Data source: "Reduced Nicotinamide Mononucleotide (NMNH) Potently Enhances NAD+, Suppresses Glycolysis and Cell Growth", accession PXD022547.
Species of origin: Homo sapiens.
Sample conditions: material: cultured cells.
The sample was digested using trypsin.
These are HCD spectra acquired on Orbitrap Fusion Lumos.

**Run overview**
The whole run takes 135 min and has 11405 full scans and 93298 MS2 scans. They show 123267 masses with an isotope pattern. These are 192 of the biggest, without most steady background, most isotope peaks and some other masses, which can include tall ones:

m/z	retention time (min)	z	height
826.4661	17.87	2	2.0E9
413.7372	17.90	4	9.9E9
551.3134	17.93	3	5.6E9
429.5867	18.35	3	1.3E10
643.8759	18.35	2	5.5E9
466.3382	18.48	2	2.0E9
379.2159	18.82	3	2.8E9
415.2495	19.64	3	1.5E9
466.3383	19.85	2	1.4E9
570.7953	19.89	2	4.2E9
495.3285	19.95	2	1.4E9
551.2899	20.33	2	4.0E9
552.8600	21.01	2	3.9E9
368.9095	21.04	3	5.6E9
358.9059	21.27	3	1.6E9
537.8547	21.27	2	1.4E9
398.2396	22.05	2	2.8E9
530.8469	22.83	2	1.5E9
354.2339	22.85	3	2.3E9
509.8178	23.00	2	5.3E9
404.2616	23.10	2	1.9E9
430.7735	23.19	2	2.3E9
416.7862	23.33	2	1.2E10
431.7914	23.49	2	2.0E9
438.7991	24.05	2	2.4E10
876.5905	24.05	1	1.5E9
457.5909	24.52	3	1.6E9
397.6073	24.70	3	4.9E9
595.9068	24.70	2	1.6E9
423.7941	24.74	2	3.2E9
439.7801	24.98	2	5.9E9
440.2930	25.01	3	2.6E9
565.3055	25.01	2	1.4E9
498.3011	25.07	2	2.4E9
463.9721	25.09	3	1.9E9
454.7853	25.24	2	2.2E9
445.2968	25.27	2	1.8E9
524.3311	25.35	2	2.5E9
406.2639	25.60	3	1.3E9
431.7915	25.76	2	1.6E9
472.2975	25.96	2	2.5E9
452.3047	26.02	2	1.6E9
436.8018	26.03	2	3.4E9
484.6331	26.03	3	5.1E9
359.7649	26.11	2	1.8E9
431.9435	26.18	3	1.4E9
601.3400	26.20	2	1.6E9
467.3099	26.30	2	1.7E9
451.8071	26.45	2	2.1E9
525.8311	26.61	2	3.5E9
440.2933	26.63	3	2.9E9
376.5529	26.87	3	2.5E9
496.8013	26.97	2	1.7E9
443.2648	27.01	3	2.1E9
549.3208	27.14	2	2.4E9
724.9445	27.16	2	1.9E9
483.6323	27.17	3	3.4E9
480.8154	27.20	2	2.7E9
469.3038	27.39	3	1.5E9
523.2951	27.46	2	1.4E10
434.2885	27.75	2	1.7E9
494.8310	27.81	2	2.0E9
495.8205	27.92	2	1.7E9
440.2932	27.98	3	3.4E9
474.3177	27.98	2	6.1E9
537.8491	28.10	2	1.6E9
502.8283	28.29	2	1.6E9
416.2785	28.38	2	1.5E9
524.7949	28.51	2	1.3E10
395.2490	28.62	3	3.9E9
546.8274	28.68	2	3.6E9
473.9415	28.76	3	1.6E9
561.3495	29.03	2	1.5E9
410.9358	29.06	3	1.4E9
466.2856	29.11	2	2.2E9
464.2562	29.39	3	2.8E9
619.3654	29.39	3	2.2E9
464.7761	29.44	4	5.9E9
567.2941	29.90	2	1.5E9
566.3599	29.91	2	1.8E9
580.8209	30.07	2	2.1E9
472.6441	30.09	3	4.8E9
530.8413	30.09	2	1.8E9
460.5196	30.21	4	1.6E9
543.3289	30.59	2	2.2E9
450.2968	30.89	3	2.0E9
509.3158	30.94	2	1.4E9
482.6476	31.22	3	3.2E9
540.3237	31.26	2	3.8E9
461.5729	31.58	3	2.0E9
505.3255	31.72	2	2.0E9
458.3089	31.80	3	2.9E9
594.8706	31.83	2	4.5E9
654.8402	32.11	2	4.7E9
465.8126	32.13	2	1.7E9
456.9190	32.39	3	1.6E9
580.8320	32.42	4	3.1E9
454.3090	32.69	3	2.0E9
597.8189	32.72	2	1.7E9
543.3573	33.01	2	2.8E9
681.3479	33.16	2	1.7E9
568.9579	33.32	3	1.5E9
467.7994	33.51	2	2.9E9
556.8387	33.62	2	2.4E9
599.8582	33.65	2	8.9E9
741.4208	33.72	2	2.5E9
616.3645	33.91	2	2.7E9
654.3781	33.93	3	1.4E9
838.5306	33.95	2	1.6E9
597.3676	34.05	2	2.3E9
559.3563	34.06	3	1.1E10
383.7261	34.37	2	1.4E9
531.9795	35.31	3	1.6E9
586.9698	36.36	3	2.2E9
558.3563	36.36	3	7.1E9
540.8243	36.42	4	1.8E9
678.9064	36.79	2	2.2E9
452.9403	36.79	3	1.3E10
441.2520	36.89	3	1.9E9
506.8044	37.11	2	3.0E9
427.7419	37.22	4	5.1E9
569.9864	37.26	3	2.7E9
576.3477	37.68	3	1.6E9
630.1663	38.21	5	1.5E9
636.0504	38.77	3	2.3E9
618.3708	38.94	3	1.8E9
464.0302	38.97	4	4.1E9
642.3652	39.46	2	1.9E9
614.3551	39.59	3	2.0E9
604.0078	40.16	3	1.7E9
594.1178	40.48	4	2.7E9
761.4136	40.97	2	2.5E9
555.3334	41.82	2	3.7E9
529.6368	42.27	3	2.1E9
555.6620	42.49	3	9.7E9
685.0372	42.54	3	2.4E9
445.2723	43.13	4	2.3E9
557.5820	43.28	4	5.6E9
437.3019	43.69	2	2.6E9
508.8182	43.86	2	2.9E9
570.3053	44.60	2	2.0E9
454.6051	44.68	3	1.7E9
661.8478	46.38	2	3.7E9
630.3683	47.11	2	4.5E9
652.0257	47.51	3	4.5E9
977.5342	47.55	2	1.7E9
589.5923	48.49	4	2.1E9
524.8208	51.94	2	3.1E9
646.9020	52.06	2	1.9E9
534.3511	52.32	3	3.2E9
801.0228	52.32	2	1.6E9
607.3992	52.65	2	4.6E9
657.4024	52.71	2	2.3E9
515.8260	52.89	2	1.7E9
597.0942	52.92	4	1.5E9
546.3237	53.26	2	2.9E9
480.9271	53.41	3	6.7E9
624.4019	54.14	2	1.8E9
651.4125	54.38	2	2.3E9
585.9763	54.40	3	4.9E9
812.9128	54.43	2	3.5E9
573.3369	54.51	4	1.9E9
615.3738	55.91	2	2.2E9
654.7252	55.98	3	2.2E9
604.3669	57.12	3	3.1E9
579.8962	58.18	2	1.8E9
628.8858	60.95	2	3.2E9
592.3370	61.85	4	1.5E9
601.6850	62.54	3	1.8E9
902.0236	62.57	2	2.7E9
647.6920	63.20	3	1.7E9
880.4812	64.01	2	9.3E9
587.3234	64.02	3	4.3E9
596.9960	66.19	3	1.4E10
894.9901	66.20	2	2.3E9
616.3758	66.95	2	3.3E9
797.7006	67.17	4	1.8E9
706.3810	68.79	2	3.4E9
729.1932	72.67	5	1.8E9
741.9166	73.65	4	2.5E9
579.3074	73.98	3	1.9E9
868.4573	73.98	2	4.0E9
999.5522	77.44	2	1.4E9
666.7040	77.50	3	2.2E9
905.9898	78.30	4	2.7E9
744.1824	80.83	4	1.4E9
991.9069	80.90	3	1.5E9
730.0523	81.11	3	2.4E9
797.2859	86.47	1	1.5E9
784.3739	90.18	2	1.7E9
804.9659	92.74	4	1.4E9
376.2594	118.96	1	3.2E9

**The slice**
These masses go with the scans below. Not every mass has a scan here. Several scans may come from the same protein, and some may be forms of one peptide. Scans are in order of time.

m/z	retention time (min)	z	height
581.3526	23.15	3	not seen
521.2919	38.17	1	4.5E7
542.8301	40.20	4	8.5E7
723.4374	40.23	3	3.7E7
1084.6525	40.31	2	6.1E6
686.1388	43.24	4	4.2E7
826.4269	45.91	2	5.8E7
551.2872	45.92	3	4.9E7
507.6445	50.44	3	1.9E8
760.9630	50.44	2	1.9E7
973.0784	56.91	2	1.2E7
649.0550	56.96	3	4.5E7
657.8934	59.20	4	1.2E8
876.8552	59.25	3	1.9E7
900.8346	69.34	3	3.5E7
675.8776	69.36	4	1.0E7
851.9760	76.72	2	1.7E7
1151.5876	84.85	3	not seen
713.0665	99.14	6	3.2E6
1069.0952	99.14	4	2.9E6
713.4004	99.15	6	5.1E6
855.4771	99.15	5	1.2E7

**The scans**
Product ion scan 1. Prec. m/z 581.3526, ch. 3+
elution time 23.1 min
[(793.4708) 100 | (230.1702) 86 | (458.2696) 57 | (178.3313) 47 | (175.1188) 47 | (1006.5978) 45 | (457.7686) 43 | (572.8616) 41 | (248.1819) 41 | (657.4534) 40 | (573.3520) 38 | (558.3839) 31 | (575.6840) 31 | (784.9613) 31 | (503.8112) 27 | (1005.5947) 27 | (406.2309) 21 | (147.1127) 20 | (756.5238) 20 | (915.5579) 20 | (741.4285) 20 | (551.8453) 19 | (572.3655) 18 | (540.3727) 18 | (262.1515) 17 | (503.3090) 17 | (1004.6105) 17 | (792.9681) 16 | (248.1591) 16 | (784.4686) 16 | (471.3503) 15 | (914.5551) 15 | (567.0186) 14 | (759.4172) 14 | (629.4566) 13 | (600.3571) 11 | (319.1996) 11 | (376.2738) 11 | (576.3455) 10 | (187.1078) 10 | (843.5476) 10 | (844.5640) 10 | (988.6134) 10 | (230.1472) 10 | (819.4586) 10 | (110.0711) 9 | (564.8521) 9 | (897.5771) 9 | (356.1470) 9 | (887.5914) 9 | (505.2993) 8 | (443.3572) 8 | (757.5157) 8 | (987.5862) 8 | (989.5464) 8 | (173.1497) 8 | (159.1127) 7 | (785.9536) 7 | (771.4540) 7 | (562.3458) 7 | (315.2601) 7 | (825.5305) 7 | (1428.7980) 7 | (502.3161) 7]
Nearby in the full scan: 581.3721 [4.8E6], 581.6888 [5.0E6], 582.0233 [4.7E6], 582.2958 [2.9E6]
Ion assignments: no assignments
Top candidate: unidentified

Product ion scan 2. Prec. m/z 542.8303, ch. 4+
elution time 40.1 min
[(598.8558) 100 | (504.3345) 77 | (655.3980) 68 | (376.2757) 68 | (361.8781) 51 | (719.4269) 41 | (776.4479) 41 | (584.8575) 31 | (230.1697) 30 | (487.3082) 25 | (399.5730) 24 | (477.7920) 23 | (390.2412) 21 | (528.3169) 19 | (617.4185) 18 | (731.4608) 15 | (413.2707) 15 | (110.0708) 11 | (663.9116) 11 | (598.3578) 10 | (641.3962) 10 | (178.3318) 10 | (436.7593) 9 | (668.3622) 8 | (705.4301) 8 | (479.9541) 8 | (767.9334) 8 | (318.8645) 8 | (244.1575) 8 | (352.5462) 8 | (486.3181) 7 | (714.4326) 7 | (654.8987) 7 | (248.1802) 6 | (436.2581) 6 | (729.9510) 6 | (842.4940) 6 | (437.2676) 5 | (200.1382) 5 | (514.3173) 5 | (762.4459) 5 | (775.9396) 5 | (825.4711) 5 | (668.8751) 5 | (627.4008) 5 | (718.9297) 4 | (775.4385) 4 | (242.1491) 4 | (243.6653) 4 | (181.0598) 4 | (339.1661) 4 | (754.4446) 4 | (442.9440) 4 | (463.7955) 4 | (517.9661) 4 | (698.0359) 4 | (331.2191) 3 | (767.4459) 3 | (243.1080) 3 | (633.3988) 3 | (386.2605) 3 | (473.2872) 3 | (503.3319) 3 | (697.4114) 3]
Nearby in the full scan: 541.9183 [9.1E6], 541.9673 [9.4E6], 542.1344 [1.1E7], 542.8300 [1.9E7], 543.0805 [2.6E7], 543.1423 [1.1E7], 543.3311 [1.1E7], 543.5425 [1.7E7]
Ion assignments: 110.07 (immonium H) | 230.17 (whole tag) | 242.15 (internal-LQ) | 243.11 (internal-QN) | 244.16 (y2-NH3++) | 318.86 (b4+++) | 331.22 (b1) | 361.88 (b5+++) | 376.28 (y1) | 399.57 (b6+++) | 413.27 (b3++) | 437.27 (b7+++) | 477.79 (b4++) | 479.95 (b8+++) | 487.31 (y2-NH3) | 504.33 (y2) | 517.97 (b9+++) | 598.86 (b6++) | 617.42 (y3) | 655.40 (b7++) | 714.43 (y4-NH3) | 719.43 (b8++) | 731.46 (y4) | 767.45 (b9-H2O++) | 767.93 (b9-NH3++) | 776.45 (b9++) | 842.49 (y5-NH3)
Top candidate: (tmt)-TK(tmt)HEEILQNLQK(tmt)
Certainty: 99%

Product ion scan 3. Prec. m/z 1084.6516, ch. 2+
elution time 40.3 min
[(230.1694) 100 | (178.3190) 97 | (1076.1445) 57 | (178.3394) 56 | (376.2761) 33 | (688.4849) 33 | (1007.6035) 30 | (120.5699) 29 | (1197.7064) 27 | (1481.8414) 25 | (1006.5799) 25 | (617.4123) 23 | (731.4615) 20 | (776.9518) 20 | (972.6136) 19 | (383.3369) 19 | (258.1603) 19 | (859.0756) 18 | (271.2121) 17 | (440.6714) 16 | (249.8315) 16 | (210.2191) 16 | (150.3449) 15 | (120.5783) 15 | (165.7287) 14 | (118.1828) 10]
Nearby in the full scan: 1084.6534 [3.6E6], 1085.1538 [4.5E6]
The same neutral mass as scan 2, in a different charge state and at about the same time. Recurring here: scan 2's y1, y3 and y4.
Ion assignments: 230.17 (whole tag) | 376.28 (y1) | 617.41 (y3) | 688.48 (b2) | 731.46 (y4) | 972.61 (y6) | 1076.14 (precursor-NH3++) | 1197.71 (y8-NH3)
Top candidate: (tmt)-TK(tmt)HEEILQNLQK(tmt)
Certainty: 90%

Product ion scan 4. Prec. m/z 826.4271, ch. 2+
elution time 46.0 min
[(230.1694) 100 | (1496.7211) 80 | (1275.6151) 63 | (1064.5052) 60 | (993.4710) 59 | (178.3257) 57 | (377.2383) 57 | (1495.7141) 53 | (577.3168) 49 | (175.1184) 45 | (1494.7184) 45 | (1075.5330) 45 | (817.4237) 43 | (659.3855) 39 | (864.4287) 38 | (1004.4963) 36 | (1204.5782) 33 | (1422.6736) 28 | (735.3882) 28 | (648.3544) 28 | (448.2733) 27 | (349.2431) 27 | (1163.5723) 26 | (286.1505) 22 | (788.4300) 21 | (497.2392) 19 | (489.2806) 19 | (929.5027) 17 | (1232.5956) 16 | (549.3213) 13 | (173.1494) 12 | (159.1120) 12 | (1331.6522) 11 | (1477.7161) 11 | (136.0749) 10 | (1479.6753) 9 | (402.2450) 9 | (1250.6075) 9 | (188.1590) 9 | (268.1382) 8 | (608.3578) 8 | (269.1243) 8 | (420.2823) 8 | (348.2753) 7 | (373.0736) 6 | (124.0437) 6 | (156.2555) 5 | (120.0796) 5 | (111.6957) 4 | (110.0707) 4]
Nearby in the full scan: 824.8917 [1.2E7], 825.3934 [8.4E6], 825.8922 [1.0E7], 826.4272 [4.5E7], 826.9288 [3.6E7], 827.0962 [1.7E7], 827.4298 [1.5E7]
Ion assignments: 120.08 (immonium F) | 175.12 (y1) | 230.17 (whole tag) | 286.15 (y2-NH3) | 349.24 (a1) | 377.24 (b1) | 402.25 (y3) | 420.28 (a2) | 448.27 (b2) | 489.28 (y4) | 549.32 (a3) | 577.32 (b3) | 648.35 (b4) | 659.39 (y6) | 735.39 (b5) | 788.43 (y7) | 817.42 (precursor-H2O++) | 864.43 (b6) | 993.47 (b7) | 1004.50 (y9) | 1064.51 (b8) | 1075.53 (y10) | 1163.57 (b9) | 1204.58 (y11) | 1232.60 (b10-H2O) | 1250.61 (b10) | 1275.62 (y12) | 1331.65 (b11-H2O)
Top candidate: (tmt)-FAEASEEAVSVQR
Certainty: 99%

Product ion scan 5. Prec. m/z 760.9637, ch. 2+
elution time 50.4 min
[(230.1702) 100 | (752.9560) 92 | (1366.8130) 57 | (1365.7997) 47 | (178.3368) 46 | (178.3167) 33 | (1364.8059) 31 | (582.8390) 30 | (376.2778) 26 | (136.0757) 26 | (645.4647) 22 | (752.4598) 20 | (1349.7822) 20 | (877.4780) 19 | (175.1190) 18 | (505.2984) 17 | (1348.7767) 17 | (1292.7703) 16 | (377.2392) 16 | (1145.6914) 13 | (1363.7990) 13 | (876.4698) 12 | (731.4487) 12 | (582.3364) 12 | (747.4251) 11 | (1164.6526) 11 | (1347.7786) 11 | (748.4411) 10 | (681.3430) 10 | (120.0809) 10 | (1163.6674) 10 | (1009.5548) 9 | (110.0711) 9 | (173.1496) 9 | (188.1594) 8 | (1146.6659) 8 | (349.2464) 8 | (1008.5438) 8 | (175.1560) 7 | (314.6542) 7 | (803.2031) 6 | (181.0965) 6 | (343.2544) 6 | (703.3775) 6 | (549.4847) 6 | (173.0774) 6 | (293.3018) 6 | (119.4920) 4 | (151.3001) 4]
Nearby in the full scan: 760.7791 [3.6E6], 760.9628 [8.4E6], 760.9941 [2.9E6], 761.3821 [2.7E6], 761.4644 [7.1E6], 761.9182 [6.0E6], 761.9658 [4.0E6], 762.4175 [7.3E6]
Ion assignments: 120.08 (immonium F) | 230.17 (whole tag) | 349.25 (a1) | 376.28 (y1) | 377.24 (b1) | 505.30 (b2) | 645.46 (y3) | 747.43 (b4) | 752.46 (precursor-NH3++) | 876.47 (b5)
Top candidate: (tmt)-FQLEELRK(tmt)
Certainty: 95%

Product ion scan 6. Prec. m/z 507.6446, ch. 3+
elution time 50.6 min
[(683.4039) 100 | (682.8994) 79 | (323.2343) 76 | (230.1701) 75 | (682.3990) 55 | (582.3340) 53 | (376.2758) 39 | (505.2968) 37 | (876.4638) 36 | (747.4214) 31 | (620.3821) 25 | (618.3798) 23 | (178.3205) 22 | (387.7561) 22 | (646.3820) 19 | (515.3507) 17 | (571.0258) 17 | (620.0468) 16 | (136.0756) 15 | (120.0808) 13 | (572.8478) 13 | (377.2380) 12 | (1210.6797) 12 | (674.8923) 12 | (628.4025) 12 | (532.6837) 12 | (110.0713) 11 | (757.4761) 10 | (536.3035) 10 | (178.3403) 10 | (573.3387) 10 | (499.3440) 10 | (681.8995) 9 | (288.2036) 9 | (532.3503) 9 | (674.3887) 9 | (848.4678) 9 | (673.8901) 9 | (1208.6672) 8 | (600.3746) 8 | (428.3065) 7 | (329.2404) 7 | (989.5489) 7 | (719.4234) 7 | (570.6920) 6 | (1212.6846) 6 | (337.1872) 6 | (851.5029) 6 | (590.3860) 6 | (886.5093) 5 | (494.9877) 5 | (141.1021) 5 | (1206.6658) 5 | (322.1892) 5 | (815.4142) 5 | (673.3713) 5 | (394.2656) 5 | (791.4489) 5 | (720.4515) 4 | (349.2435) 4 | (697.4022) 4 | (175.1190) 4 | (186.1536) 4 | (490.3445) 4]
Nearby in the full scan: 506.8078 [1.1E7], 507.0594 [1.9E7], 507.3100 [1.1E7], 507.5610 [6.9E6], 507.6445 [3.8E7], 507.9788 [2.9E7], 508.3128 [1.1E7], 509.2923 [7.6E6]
The same neutral mass as scan 5, in a different charge state and at about the same time. Recurring here: scan 5's b1, b2, b4, b5 and y1.
Ion assignments: 120.08 (immonium F) | 230.17 (whole tag) | 323.23 (y3++) | 349.24 (a1) | 376.28 (y1) | 377.24 (b1) | 387.76 (y4++) | 505.30 (b2) | 515.35 (y2-NH3) | 572.85 (y7++) | 590.39 (a3) | 600.37 (b3-H2O) | 618.38 (b3) | 719.42 (a4) | 747.42 (b4) | 757.48 (y4-NH3) | 848.47 (a5) | 876.46 (b5) | 886.51 (y5-NH3) | 989.55 (b6)
Top candidate: (tmt)-FQLEELRK(tmt)
Certainty: 99%

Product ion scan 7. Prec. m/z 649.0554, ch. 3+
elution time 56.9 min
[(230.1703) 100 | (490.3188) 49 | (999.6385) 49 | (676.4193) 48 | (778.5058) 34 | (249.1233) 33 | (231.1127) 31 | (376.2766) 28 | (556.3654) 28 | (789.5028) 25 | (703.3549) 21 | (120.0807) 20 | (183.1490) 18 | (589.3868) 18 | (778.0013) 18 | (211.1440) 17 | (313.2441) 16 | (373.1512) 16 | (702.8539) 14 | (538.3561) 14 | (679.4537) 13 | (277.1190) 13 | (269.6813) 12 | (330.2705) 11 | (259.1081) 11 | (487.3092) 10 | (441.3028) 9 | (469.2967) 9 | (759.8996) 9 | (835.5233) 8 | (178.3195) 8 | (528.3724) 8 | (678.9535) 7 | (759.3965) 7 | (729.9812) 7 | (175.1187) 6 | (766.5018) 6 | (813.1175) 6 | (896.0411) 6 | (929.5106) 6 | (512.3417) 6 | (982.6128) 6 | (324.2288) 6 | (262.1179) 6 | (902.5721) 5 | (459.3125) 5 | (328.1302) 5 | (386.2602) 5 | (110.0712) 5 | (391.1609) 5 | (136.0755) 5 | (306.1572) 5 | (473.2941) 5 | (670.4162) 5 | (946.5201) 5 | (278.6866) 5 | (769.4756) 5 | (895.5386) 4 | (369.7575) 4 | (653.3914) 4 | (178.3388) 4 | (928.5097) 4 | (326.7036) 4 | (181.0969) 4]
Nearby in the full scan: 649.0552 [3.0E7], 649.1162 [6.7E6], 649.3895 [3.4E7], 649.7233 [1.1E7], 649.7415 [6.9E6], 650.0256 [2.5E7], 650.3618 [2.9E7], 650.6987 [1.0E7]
Ion assignments: 120.08 (immonium F) | 183.15 (internal-PL-CO) | 211.14 (internal-PL) | 230.17 (whole tag) | 249.12 (a2) | 259.11 (b2-H2O) | 262.12 (internal-FN) | 277.12 (b2) | 324.23 (internal-PLL) | 373.15 (b3-H2O) | 376.28 (y1) | 391.16 (b3) | 441.30 (internal-TK(tmt)-H2O) | 459.31 (internal-TK(tmt)) | 473.29 (y2-NH3) | 490.32 (y2) | 538.36 (internal-PTK(tmt)-H2O) | 556.37 (internal-PTK(tmt)) | 589.39 (y3) | 676.42 (y4) | 678.95 (y8++) | 766.50 (internal-PTK(tmt)PL) | 778.00 (y10++) | 778.51 (y10++ isotope) | 789.50 (y5) | 928.51 (b6-H2O) | 946.52 (b6) | 982.61 (y7-NH3) | 999.64 (y7)
Top candidate: EFNPTK(tmt)PLLSVNK(tmt)
Certainty: 99%

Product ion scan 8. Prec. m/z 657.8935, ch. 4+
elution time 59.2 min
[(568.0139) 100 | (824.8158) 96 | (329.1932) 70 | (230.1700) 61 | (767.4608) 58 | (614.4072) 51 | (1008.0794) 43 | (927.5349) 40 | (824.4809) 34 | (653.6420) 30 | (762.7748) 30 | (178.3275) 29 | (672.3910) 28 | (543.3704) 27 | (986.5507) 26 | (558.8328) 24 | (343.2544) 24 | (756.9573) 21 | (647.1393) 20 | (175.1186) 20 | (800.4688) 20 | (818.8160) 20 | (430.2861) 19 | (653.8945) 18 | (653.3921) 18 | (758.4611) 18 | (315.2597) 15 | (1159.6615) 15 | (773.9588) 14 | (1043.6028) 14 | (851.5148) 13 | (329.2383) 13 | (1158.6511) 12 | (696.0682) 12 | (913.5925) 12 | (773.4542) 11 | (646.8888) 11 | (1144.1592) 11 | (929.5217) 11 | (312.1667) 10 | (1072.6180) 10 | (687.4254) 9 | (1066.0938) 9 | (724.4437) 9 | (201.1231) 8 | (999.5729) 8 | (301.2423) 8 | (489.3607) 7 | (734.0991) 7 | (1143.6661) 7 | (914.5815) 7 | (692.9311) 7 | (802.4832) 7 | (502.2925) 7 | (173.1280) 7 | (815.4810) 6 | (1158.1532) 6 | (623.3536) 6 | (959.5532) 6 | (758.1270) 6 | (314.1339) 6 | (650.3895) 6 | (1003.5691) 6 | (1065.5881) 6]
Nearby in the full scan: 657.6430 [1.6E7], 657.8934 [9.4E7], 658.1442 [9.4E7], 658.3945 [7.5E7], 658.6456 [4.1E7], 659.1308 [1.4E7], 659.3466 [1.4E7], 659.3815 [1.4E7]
Ion assignments: 173.13 (internal-SL-CO) | 175.12 (y1) | 201.12 (internal-SL) | 230.17 (whole tag) | 312.17 (y3-NH3) | 314.13 (internal-PTD) | 315.26 (a1) | 329.19 (y3) | 343.25 (b1) | 430.29 (b2) | 502.29 (y7++) | 543.37 (b3) | 558.83 (y8++) | 568.01 (y11+++) | 614.41 (b4) | 623.35 (y9++) | 653.39 (precursor-H2O++++) | 653.64 (precursor-NH3++++) | 653.89 (precursor-NH3++++ isotope) | 672.39 (y14+++) | 687.43 (internal-K(tmt)ELS) | 696.07 (y15+++) | 724.44 (b14+++) | 756.96 (b10++) | 762.77 (y17+++) | 767.46 (b15+++) | 818.82 (b17+++) | 851.51 (y11++) | 927.53 (b7) | 959.55 (y13++) | 986.55 (y7-NH3) | 999.57 (y14-NH3++) | 1003.57 (y7) | 1008.08 (y14++) | 1043.60 (y15++) | 1143.67 (y17++) | 1144.16 (y17++ isotope)
Top candidate: (tmt)-ISLAPTDVK(tmt)ELSTK(tmt)EPGR
Certainty: 99%

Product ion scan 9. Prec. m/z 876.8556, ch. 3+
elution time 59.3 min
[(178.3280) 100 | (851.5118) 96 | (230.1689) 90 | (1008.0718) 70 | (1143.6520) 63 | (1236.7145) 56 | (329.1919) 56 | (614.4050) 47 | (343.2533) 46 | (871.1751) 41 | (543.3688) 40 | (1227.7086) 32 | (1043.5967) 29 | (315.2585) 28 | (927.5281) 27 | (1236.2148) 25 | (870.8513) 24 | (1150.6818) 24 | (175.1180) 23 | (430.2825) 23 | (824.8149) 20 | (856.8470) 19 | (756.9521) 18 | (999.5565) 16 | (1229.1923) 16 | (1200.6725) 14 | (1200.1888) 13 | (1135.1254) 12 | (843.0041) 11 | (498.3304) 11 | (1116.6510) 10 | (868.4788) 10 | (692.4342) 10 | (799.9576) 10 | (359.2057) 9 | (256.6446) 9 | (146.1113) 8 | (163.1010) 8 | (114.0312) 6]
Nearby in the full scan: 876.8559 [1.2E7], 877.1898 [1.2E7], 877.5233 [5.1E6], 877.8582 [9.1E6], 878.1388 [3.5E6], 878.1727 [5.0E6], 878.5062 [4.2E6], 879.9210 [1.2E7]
The same neutral mass as scan 8, at another charge and at about the same time. Recurring here: scan 8's b7, b10++, y1, y3, y11++, y14++, y15++ and y17++.
Ion assignments: 175.12 (y1) | 230.17 (whole tag) | 315.26 (a1) | 329.19 (y3) | 343.25 (b1) | 430.28 (b2) | 543.37 (b3) | 614.41 (b4) | 692.43 (b9++) | 756.95 (b10++) | 843.00 (y11-NH3++) | 851.51 (y11++) | 870.85 (precursor-H2O+++) | 871.18 (precursor-NH3+++) | 927.53 (b7) | 999.56 (y14-NH3++) | 1008.07 (y14++) | 1043.60 (y15++) | 1116.65 (y8) | 1143.65 (y17++) | 1150.68 (b15++) | 1227.71 (b17++)
Top candidate: (tmt)-ISLAPTDVK(tmt)ELSTK(tmt)EPGR
Certainty: 99%

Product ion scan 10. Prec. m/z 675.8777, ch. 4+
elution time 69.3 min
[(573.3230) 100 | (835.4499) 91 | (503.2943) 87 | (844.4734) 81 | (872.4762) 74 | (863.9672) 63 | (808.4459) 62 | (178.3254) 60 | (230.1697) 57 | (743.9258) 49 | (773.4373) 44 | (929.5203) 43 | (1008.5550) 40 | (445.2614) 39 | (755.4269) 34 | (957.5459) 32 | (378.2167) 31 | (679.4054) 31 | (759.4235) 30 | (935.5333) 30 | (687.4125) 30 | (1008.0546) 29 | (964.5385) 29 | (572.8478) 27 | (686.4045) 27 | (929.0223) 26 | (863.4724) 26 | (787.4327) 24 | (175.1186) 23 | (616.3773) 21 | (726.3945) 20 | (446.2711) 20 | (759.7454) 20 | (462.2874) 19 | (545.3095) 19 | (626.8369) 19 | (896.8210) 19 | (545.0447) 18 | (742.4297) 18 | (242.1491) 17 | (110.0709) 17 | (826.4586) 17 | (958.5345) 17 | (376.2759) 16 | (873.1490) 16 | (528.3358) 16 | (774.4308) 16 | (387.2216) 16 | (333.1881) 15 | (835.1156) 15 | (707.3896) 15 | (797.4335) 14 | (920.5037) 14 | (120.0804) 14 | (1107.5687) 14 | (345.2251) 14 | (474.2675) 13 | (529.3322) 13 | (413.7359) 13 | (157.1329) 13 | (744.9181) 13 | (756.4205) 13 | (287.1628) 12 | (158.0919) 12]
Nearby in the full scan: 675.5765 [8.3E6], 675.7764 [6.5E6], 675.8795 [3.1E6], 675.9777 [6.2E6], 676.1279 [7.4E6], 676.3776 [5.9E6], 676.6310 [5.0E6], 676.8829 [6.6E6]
Ion assignments: 158.09 (y1-NH3) | 175.12 (y1) | 230.17 (whole tag) | 242.15 (internal-QL) | 345.23 (y3) | 445.26 (b2) | 474.27 (y4) | 572.85 (y8++) | 573.32 (b3) | 679.41 (y10++) | 686.40 (b4) | 743.93 (y11++) | 755.43 (b5-H2O) | 773.44 (b5) | 787.43 (y7) | 808.45 (y12++) | 826.46 (b6-H2O) | 844.47 (b6) | 863.47 (y13-H2O++) | 863.97 (y13-NH3++) | 872.48 (y13++) | 920.50 (y14-NH3++) | 929.02 (y14++) | 929.52 (y14++ isotope) | 964.54 (y15++) | 1008.05 (y16++) | 1008.56 (y16++ isotope)
Top candidate: (tmt)-SQQLSALQEENVK(tmt)LAEELGR
Certainty: 99%

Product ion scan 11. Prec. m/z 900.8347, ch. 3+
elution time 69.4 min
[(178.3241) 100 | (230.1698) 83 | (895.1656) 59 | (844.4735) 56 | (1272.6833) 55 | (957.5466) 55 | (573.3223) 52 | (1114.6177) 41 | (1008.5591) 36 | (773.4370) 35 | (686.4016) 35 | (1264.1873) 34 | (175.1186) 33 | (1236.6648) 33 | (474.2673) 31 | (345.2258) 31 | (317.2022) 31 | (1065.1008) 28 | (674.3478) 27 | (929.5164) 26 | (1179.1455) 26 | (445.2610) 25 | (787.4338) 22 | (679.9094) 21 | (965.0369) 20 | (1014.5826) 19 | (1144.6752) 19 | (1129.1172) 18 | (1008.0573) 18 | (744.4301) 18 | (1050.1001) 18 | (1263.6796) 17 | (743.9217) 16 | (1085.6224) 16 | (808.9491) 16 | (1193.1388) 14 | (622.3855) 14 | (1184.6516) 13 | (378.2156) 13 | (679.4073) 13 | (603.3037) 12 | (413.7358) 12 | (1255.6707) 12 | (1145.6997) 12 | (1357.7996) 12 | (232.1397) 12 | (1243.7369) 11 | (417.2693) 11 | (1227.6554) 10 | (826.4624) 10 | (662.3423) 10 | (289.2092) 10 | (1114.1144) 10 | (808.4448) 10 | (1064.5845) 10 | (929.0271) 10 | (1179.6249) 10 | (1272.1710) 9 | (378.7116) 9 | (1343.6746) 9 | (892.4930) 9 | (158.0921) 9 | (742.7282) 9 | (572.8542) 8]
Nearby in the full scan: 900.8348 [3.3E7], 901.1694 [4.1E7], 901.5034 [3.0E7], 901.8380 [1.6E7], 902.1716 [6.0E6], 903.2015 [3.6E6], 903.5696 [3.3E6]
Same neutral mass as scan 10, at another charge and at about the same time. Recurring here: that scan's y4, y7, y8++, y10++, y11++, y12++, y14++ and y16++.
Ion assignments: 158.09 (y1-NH3) | 175.12 (y1) | 230.17 (whole tag) | 232.14 (y2) | 289.21 (a1) | 317.20 (b1) | 345.23 (y3) | 417.27 (a2) | 445.26 (b2) | 474.27 (y4) | 572.85 (y8++) | 573.32 (b3) | 603.30 (y5) | 622.39 (y9++) | 674.35 (y6) | 679.41 (y10++) | 686.40 (b4) | 743.92 (y11++) | 744.43 (y11++ isotope) | 773.44 (b5) | 787.43 (y7) | 808.44 (y12++) | 808.95 (y12++ isotope) | 826.46 (b6-H2O) | 844.47 (b6) | 895.17 (precursor-NH3+++) | 929.03 (y14++) | 957.55 (b7) | 1008.06 (y16++) | 1008.56 (y16++ isotope) | 1064.58 (y17++) | 1085.62 (b8) | 1114.11 (b16++) | 1144.68 (y8) | 1243.74 (y9) | 1263.68 (b19++) | 1264.19 (b19++ isotope) | 1343.67 (b10) | 1357.80 (y10)
Top candidate: (tmt)-SQQLSALQEENVK(tmt)LAEELGR
Certainty: 99%

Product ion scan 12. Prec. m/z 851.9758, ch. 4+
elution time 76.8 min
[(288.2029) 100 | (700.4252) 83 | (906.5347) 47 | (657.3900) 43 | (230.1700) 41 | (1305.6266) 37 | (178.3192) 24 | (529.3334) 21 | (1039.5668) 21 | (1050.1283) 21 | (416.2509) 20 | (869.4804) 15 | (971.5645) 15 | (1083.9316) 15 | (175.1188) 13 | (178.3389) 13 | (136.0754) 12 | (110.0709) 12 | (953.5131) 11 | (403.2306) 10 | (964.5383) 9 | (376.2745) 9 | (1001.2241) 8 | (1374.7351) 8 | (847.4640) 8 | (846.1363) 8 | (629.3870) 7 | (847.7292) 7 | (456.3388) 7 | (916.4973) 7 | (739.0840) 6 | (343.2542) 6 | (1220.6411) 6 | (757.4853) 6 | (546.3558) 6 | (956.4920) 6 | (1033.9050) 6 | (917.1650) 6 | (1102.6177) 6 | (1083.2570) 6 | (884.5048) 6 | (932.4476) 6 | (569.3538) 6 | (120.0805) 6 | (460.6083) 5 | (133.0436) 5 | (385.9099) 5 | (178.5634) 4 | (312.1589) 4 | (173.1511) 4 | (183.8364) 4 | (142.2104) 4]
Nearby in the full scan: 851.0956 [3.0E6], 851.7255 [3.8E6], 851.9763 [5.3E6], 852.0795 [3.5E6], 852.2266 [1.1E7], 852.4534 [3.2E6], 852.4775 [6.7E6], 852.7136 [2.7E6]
Ion assignments: 136.08 (immonium Y) | 175.12 (y1) | 230.17 (whole tag) | 288.20 (y2) | 403.23 (y3) | 416.25 (b1) | 529.33 (b2) | 629.39 (a3) | 657.39 (b3) | 700.43 (y14+++) | 847.46 (precursor-NH3++++) | 869.48 (b5) | 916.50 (y20+++) | 956.49 (b6) | 1001.22 (b20+++) | 1039.57 (b21+++) | 1050.13 (y14++) | 1305.63 (b9)
Top candidate: (tmt)-WLQPDSYADPQK(tmt)TSLILNK(tmt)DDIR at M+1
Certainty: 90%

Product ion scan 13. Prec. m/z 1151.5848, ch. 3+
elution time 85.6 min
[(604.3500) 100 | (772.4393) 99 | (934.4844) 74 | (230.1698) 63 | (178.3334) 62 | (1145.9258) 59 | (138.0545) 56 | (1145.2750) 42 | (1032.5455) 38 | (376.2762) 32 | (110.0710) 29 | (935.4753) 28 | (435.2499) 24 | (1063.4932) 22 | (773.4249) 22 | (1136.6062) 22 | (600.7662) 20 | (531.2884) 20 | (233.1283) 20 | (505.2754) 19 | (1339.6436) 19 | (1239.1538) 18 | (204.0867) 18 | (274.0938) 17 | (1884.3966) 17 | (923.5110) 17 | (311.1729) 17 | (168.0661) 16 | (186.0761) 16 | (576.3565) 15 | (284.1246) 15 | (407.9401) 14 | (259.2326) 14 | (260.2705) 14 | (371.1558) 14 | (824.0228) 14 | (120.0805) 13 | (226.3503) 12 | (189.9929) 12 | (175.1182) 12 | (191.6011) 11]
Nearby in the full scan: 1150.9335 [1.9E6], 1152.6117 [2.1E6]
Ion assignments: 120.08 (immonium F) | 230.17 (whole tag) | 284.12 (internal-PDA) | 311.17 (internal-PNV) | 371.16 (internal-PDAS) | 376.28 (y1) | 505.28 (b3) | 576.36 (a4) | 604.35 (b4) | 772.44 (b6) | 934.48 (y6) | 1032.55 (b8) | 1339.64 (y9)
Top candidate: (tmt)-STSVPAPYISVTPDASPNVFEEPESNMK(tmt) at M+1
Certainty: 90%

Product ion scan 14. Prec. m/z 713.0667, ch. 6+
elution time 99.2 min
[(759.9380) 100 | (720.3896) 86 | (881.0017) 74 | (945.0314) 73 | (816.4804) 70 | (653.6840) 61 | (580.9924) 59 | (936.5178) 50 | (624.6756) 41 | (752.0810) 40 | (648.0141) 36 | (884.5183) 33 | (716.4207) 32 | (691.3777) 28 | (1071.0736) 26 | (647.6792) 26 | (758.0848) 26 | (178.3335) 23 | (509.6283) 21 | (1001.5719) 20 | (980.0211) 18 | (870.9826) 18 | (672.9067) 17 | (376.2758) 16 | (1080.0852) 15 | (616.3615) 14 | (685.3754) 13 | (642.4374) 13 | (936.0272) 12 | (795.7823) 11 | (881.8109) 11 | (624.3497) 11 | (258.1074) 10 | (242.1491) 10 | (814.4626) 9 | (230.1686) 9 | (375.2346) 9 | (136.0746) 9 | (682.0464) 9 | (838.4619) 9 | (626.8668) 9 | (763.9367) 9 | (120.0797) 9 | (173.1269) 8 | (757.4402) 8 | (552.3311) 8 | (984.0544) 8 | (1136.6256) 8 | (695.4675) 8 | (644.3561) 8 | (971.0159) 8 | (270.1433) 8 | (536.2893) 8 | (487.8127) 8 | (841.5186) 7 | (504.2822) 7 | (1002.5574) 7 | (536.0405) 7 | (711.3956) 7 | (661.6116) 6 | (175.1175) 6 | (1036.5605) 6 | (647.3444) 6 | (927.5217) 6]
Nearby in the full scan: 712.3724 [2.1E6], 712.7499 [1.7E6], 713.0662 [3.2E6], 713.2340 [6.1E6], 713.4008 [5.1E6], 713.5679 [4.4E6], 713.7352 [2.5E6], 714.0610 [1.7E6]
Ion assignments: 175.12 (y1) | 230.17 (whole tag) | 242.15 (internal-LQ) | 258.11 (internal-QE) | 375.23 (y3) | 487.81 (y6++) | 504.28 (y4) | 509.63 (b10+++) | 552.33 (y7++) | 580.99 (b12+++) | 616.36 (y8++) | 624.68 (b13+++) | 653.68 (b14+++) | 672.91 (y9++) | 691.38 (b15+++) | 716.42 (y10++) | 720.39 (b16+++) | 758.08 (b17+++) | 759.94 (y11++) | 763.94 (b10++) | 795.78 (b18+++) | 816.48 (y12++) | 838.46 (b19+++) | 870.98 (b12++) | 881.00 (y13++) | 936.03 (y14-H2O++) | 945.03 (y14++) | 971.02 (b14-H2O++) | 980.02 (b14++) | 1001.57 (y15++) | 1036.56 (b15++) | 1071.07 (b16-H2O++) | 1080.09 (b16++) | 1136.63 (b17++)
Top candidate: (tmt)-RLESNK(tmt)PAGDVDMSLSLLQEISSLQEK(tmt)LEVTR
Certainty: 99%

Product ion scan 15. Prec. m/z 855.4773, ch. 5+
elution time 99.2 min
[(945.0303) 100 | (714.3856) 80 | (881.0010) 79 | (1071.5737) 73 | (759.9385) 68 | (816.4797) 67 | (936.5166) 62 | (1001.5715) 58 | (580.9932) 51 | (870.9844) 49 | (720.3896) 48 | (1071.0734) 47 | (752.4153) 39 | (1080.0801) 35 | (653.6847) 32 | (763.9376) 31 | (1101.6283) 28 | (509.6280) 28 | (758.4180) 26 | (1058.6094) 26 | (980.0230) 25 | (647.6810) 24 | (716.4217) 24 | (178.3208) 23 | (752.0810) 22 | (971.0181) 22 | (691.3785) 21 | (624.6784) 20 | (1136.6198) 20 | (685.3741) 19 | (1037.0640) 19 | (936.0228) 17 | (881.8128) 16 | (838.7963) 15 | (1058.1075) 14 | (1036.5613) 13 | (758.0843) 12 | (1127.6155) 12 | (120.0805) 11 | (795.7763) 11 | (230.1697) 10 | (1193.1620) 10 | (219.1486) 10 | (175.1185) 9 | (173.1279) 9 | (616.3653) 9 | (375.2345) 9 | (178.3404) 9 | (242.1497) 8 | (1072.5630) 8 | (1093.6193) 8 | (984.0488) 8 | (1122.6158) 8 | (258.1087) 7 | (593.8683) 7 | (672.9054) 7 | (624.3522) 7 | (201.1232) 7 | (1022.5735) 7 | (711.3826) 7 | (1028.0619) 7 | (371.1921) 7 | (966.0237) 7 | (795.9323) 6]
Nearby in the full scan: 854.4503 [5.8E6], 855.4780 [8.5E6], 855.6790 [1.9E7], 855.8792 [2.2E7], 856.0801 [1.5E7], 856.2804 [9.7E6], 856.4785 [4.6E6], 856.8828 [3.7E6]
The same neutral mass as scan 14, at another charge and at about the same time. Recurring here: scan 14's y8++, y9++, y10++, y11++, y12++, y13++, y14++ and y15++.
Ion assignments: 173.13 (internal-SL-CO) | 175.12 (y1) | 201.12 (internal-SL) | 230.17 (whole tag) | 242.15 (internal-LQ) | 258.11 (internal-QE) | 371.19 (internal-LQE) | 375.23 (y3) | 509.63 (b10+++) | 580.99 (b12+++) | 593.87 (b6++) | 616.37 (y8++) | 624.68 (b13+++) | 653.68 (b14+++) | 672.91 (y9++) | 691.38 (b15+++) | 716.42 (y10++) | 720.39 (b16+++) | 758.08 (b17+++) | 758.42 (b17+++ isotope) | 759.94 (y11++) | 763.94 (b10++) | 795.78 (b18+++) | 816.48 (y12++) | 870.98 (b12++) | 881.00 (y13++) | 936.02 (y14-H2O++) | 945.03 (y14++) | 971.02 (b14-H2O++) | 980.02 (b14++) | 1001.57 (y15++) | 1036.56 (b15++) | 1037.06 (b15++ isotope) | 1058.11 (y16++) | 1058.61 (y16++ isotope) | 1071.07 (b16-H2O++) | 1071.57 (b16-NH3++) | 1080.08 (b16++) | 1101.63 (y17++) | 1127.62 (b17-H2O++) | 1136.62 (b17++) | 1193.16 (b18++)
Top candidate: (tmt)-RLESNK(tmt)PAGDVDMSLSLLQEISSLQEK(tmt)LEVTR
Certainty: 99%

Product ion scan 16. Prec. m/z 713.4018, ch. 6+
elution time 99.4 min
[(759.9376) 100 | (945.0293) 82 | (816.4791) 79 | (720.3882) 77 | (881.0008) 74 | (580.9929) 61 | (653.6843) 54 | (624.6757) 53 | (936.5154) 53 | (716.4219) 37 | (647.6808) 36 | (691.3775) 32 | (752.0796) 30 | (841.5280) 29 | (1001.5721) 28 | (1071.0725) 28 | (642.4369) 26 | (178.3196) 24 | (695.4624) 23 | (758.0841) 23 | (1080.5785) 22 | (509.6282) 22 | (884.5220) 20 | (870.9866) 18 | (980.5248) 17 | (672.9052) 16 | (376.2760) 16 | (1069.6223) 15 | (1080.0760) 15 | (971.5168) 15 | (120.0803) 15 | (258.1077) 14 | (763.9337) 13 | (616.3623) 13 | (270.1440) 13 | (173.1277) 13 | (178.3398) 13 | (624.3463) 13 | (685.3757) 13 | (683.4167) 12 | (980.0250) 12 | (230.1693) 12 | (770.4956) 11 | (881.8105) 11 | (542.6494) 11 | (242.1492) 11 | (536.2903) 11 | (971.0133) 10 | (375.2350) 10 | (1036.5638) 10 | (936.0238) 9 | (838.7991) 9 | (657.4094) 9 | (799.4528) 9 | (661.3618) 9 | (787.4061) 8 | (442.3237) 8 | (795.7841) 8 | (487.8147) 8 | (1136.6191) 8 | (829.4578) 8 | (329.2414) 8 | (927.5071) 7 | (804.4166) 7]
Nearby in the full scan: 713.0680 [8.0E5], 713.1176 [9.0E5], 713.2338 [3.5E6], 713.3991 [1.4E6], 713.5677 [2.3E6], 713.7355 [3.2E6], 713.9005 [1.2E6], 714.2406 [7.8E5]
Ion assignments: 230.17 (whole tag) | 242.15 (internal-LQ) | 258.11 (internal-QE) | 375.24 (y3) | 487.81 (y6++) | 509.63 (b10+++) | 542.65 (b11+++) | 580.99 (b12+++) | 616.36 (y8++) | 624.68 (b13+++) | 653.68 (b14+++) | 672.91 (y9++) | 691.38 (b15+++) | 716.42 (y10++) | 720.39 (b16+++) | 758.08 (b17+++) | 759.94 (y11++) | 763.93 (b10++) | 795.78 (b18+++) | 816.48 (y12++) | 870.99 (b12++) | 881.00 (y13++) | 927.51 (b13-H2O++) | 936.02 (y14-H2O++) | 945.03 (y14++) | 971.01 (b14-H2O++) | 971.52 (b14-NH3++) | 980.03 (b14++) | 980.52 (b14++ isotope) | 1001.57 (y15++) | 1036.56 (b15++) | 1071.07 (b16-H2O++) | 1080.08 (b16++) | 1080.58 (b16++ isotope) | 1136.62 (b17++)
Top candidate: (tmt)-RLESNK(tmt)PAGDVDMSLSLLQEISSLQEK(tmt)LEVTR at M+2
Certainty: 99%

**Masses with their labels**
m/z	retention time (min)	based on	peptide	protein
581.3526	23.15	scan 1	not assigned	-
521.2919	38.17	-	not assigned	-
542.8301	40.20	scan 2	(tmt)-TK(tmt)HEEILQNLQK(tmt)	CLIP1
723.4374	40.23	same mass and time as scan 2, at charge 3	(tmt)-TK(tmt)HEEILQNLQK(tmt)	CLIP1
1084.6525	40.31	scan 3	(tmt)-TK(tmt)HEEILQNLQK(tmt)	CLIP1
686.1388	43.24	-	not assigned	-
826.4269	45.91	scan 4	(tmt)-FAEASEEAVSVQR	CLIP1
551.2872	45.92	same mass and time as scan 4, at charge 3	(tmt)-FAEASEEAVSVQR	CLIP1
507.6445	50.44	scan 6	(tmt)-FQLEELRK(tmt)	ATXN2L
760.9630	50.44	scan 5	(tmt)-FQLEELRK(tmt)	ATXN2L
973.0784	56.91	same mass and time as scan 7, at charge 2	EFNPTK(tmt)PLLSVNK(tmt)	ATXN2L
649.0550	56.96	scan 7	EFNPTK(tmt)PLLSVNK(tmt)	ATXN2L
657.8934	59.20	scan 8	(tmt)-ISLAPTDVK(tmt)ELSTK(tmt)EPGR	ATXN2L
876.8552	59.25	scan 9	(tmt)-ISLAPTDVK(tmt)ELSTK(tmt)EPGR	ATXN2L
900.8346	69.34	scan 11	(tmt)-SQQLSALQEENVK(tmt)LAEELGR	CLIP1
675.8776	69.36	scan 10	(tmt)-SQQLSALQEENVK(tmt)LAEELGR	CLIP1
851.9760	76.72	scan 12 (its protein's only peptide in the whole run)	(tmt)-WLQPDSYADPQK(tmt)TSLILNK(tmt)DDIR at M+1	MYCBP2 (rests on one peptide)
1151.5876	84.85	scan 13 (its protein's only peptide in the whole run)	(tmt)-STSVPAPYISVTPDASPNVFEEPESNMK(tmt) at M+1	MYCBP2 (rests on one peptide)
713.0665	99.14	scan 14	(tmt)-RLESNK(tmt)PAGDVDMSLSLLQEISSLQEK(tmt)LEVTR	CLIP1
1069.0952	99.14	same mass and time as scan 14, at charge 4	(tmt)-RLESNK(tmt)PAGDVDMSLSLLQEISSLQEK(tmt)LEVTR	CLIP1
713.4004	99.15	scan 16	(tmt)-RLESNK(tmt)PAGDVDMSLSLLQEISSLQEK(tmt)LEVTR at M+2	CLIP1
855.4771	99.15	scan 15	(tmt)-RLESNK(tmt)PAGDVDMSLSLLQEISSLQEK(tmt)LEVTR	CLIP1

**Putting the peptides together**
- Scans 2, 3, 4, 10, 11, 14, 15 and 16: 4 peptides of CAP-Gly domain-containing linker protein 1 (CLIP1, P30622). These scans cover residues 532-563, 860-872, 1038-1049 and 1169-1188 of its 1438 residues.
- Scans 5, 6, 7, 8 and 9: 3 peptides of Ataxin-2-like protein (ATXN2L, Q8WWM7). These scans cover residues 499-516, 540-547 and 665-677 of its 1075 residues.
- Scans 12 and 13: 2 peptides of E3 ubiquitin-protein ligase MYCBP2 (MYCBP2, O75592). These scans cover residues 2258-2280 and 3424-3451 of its 4678 residues.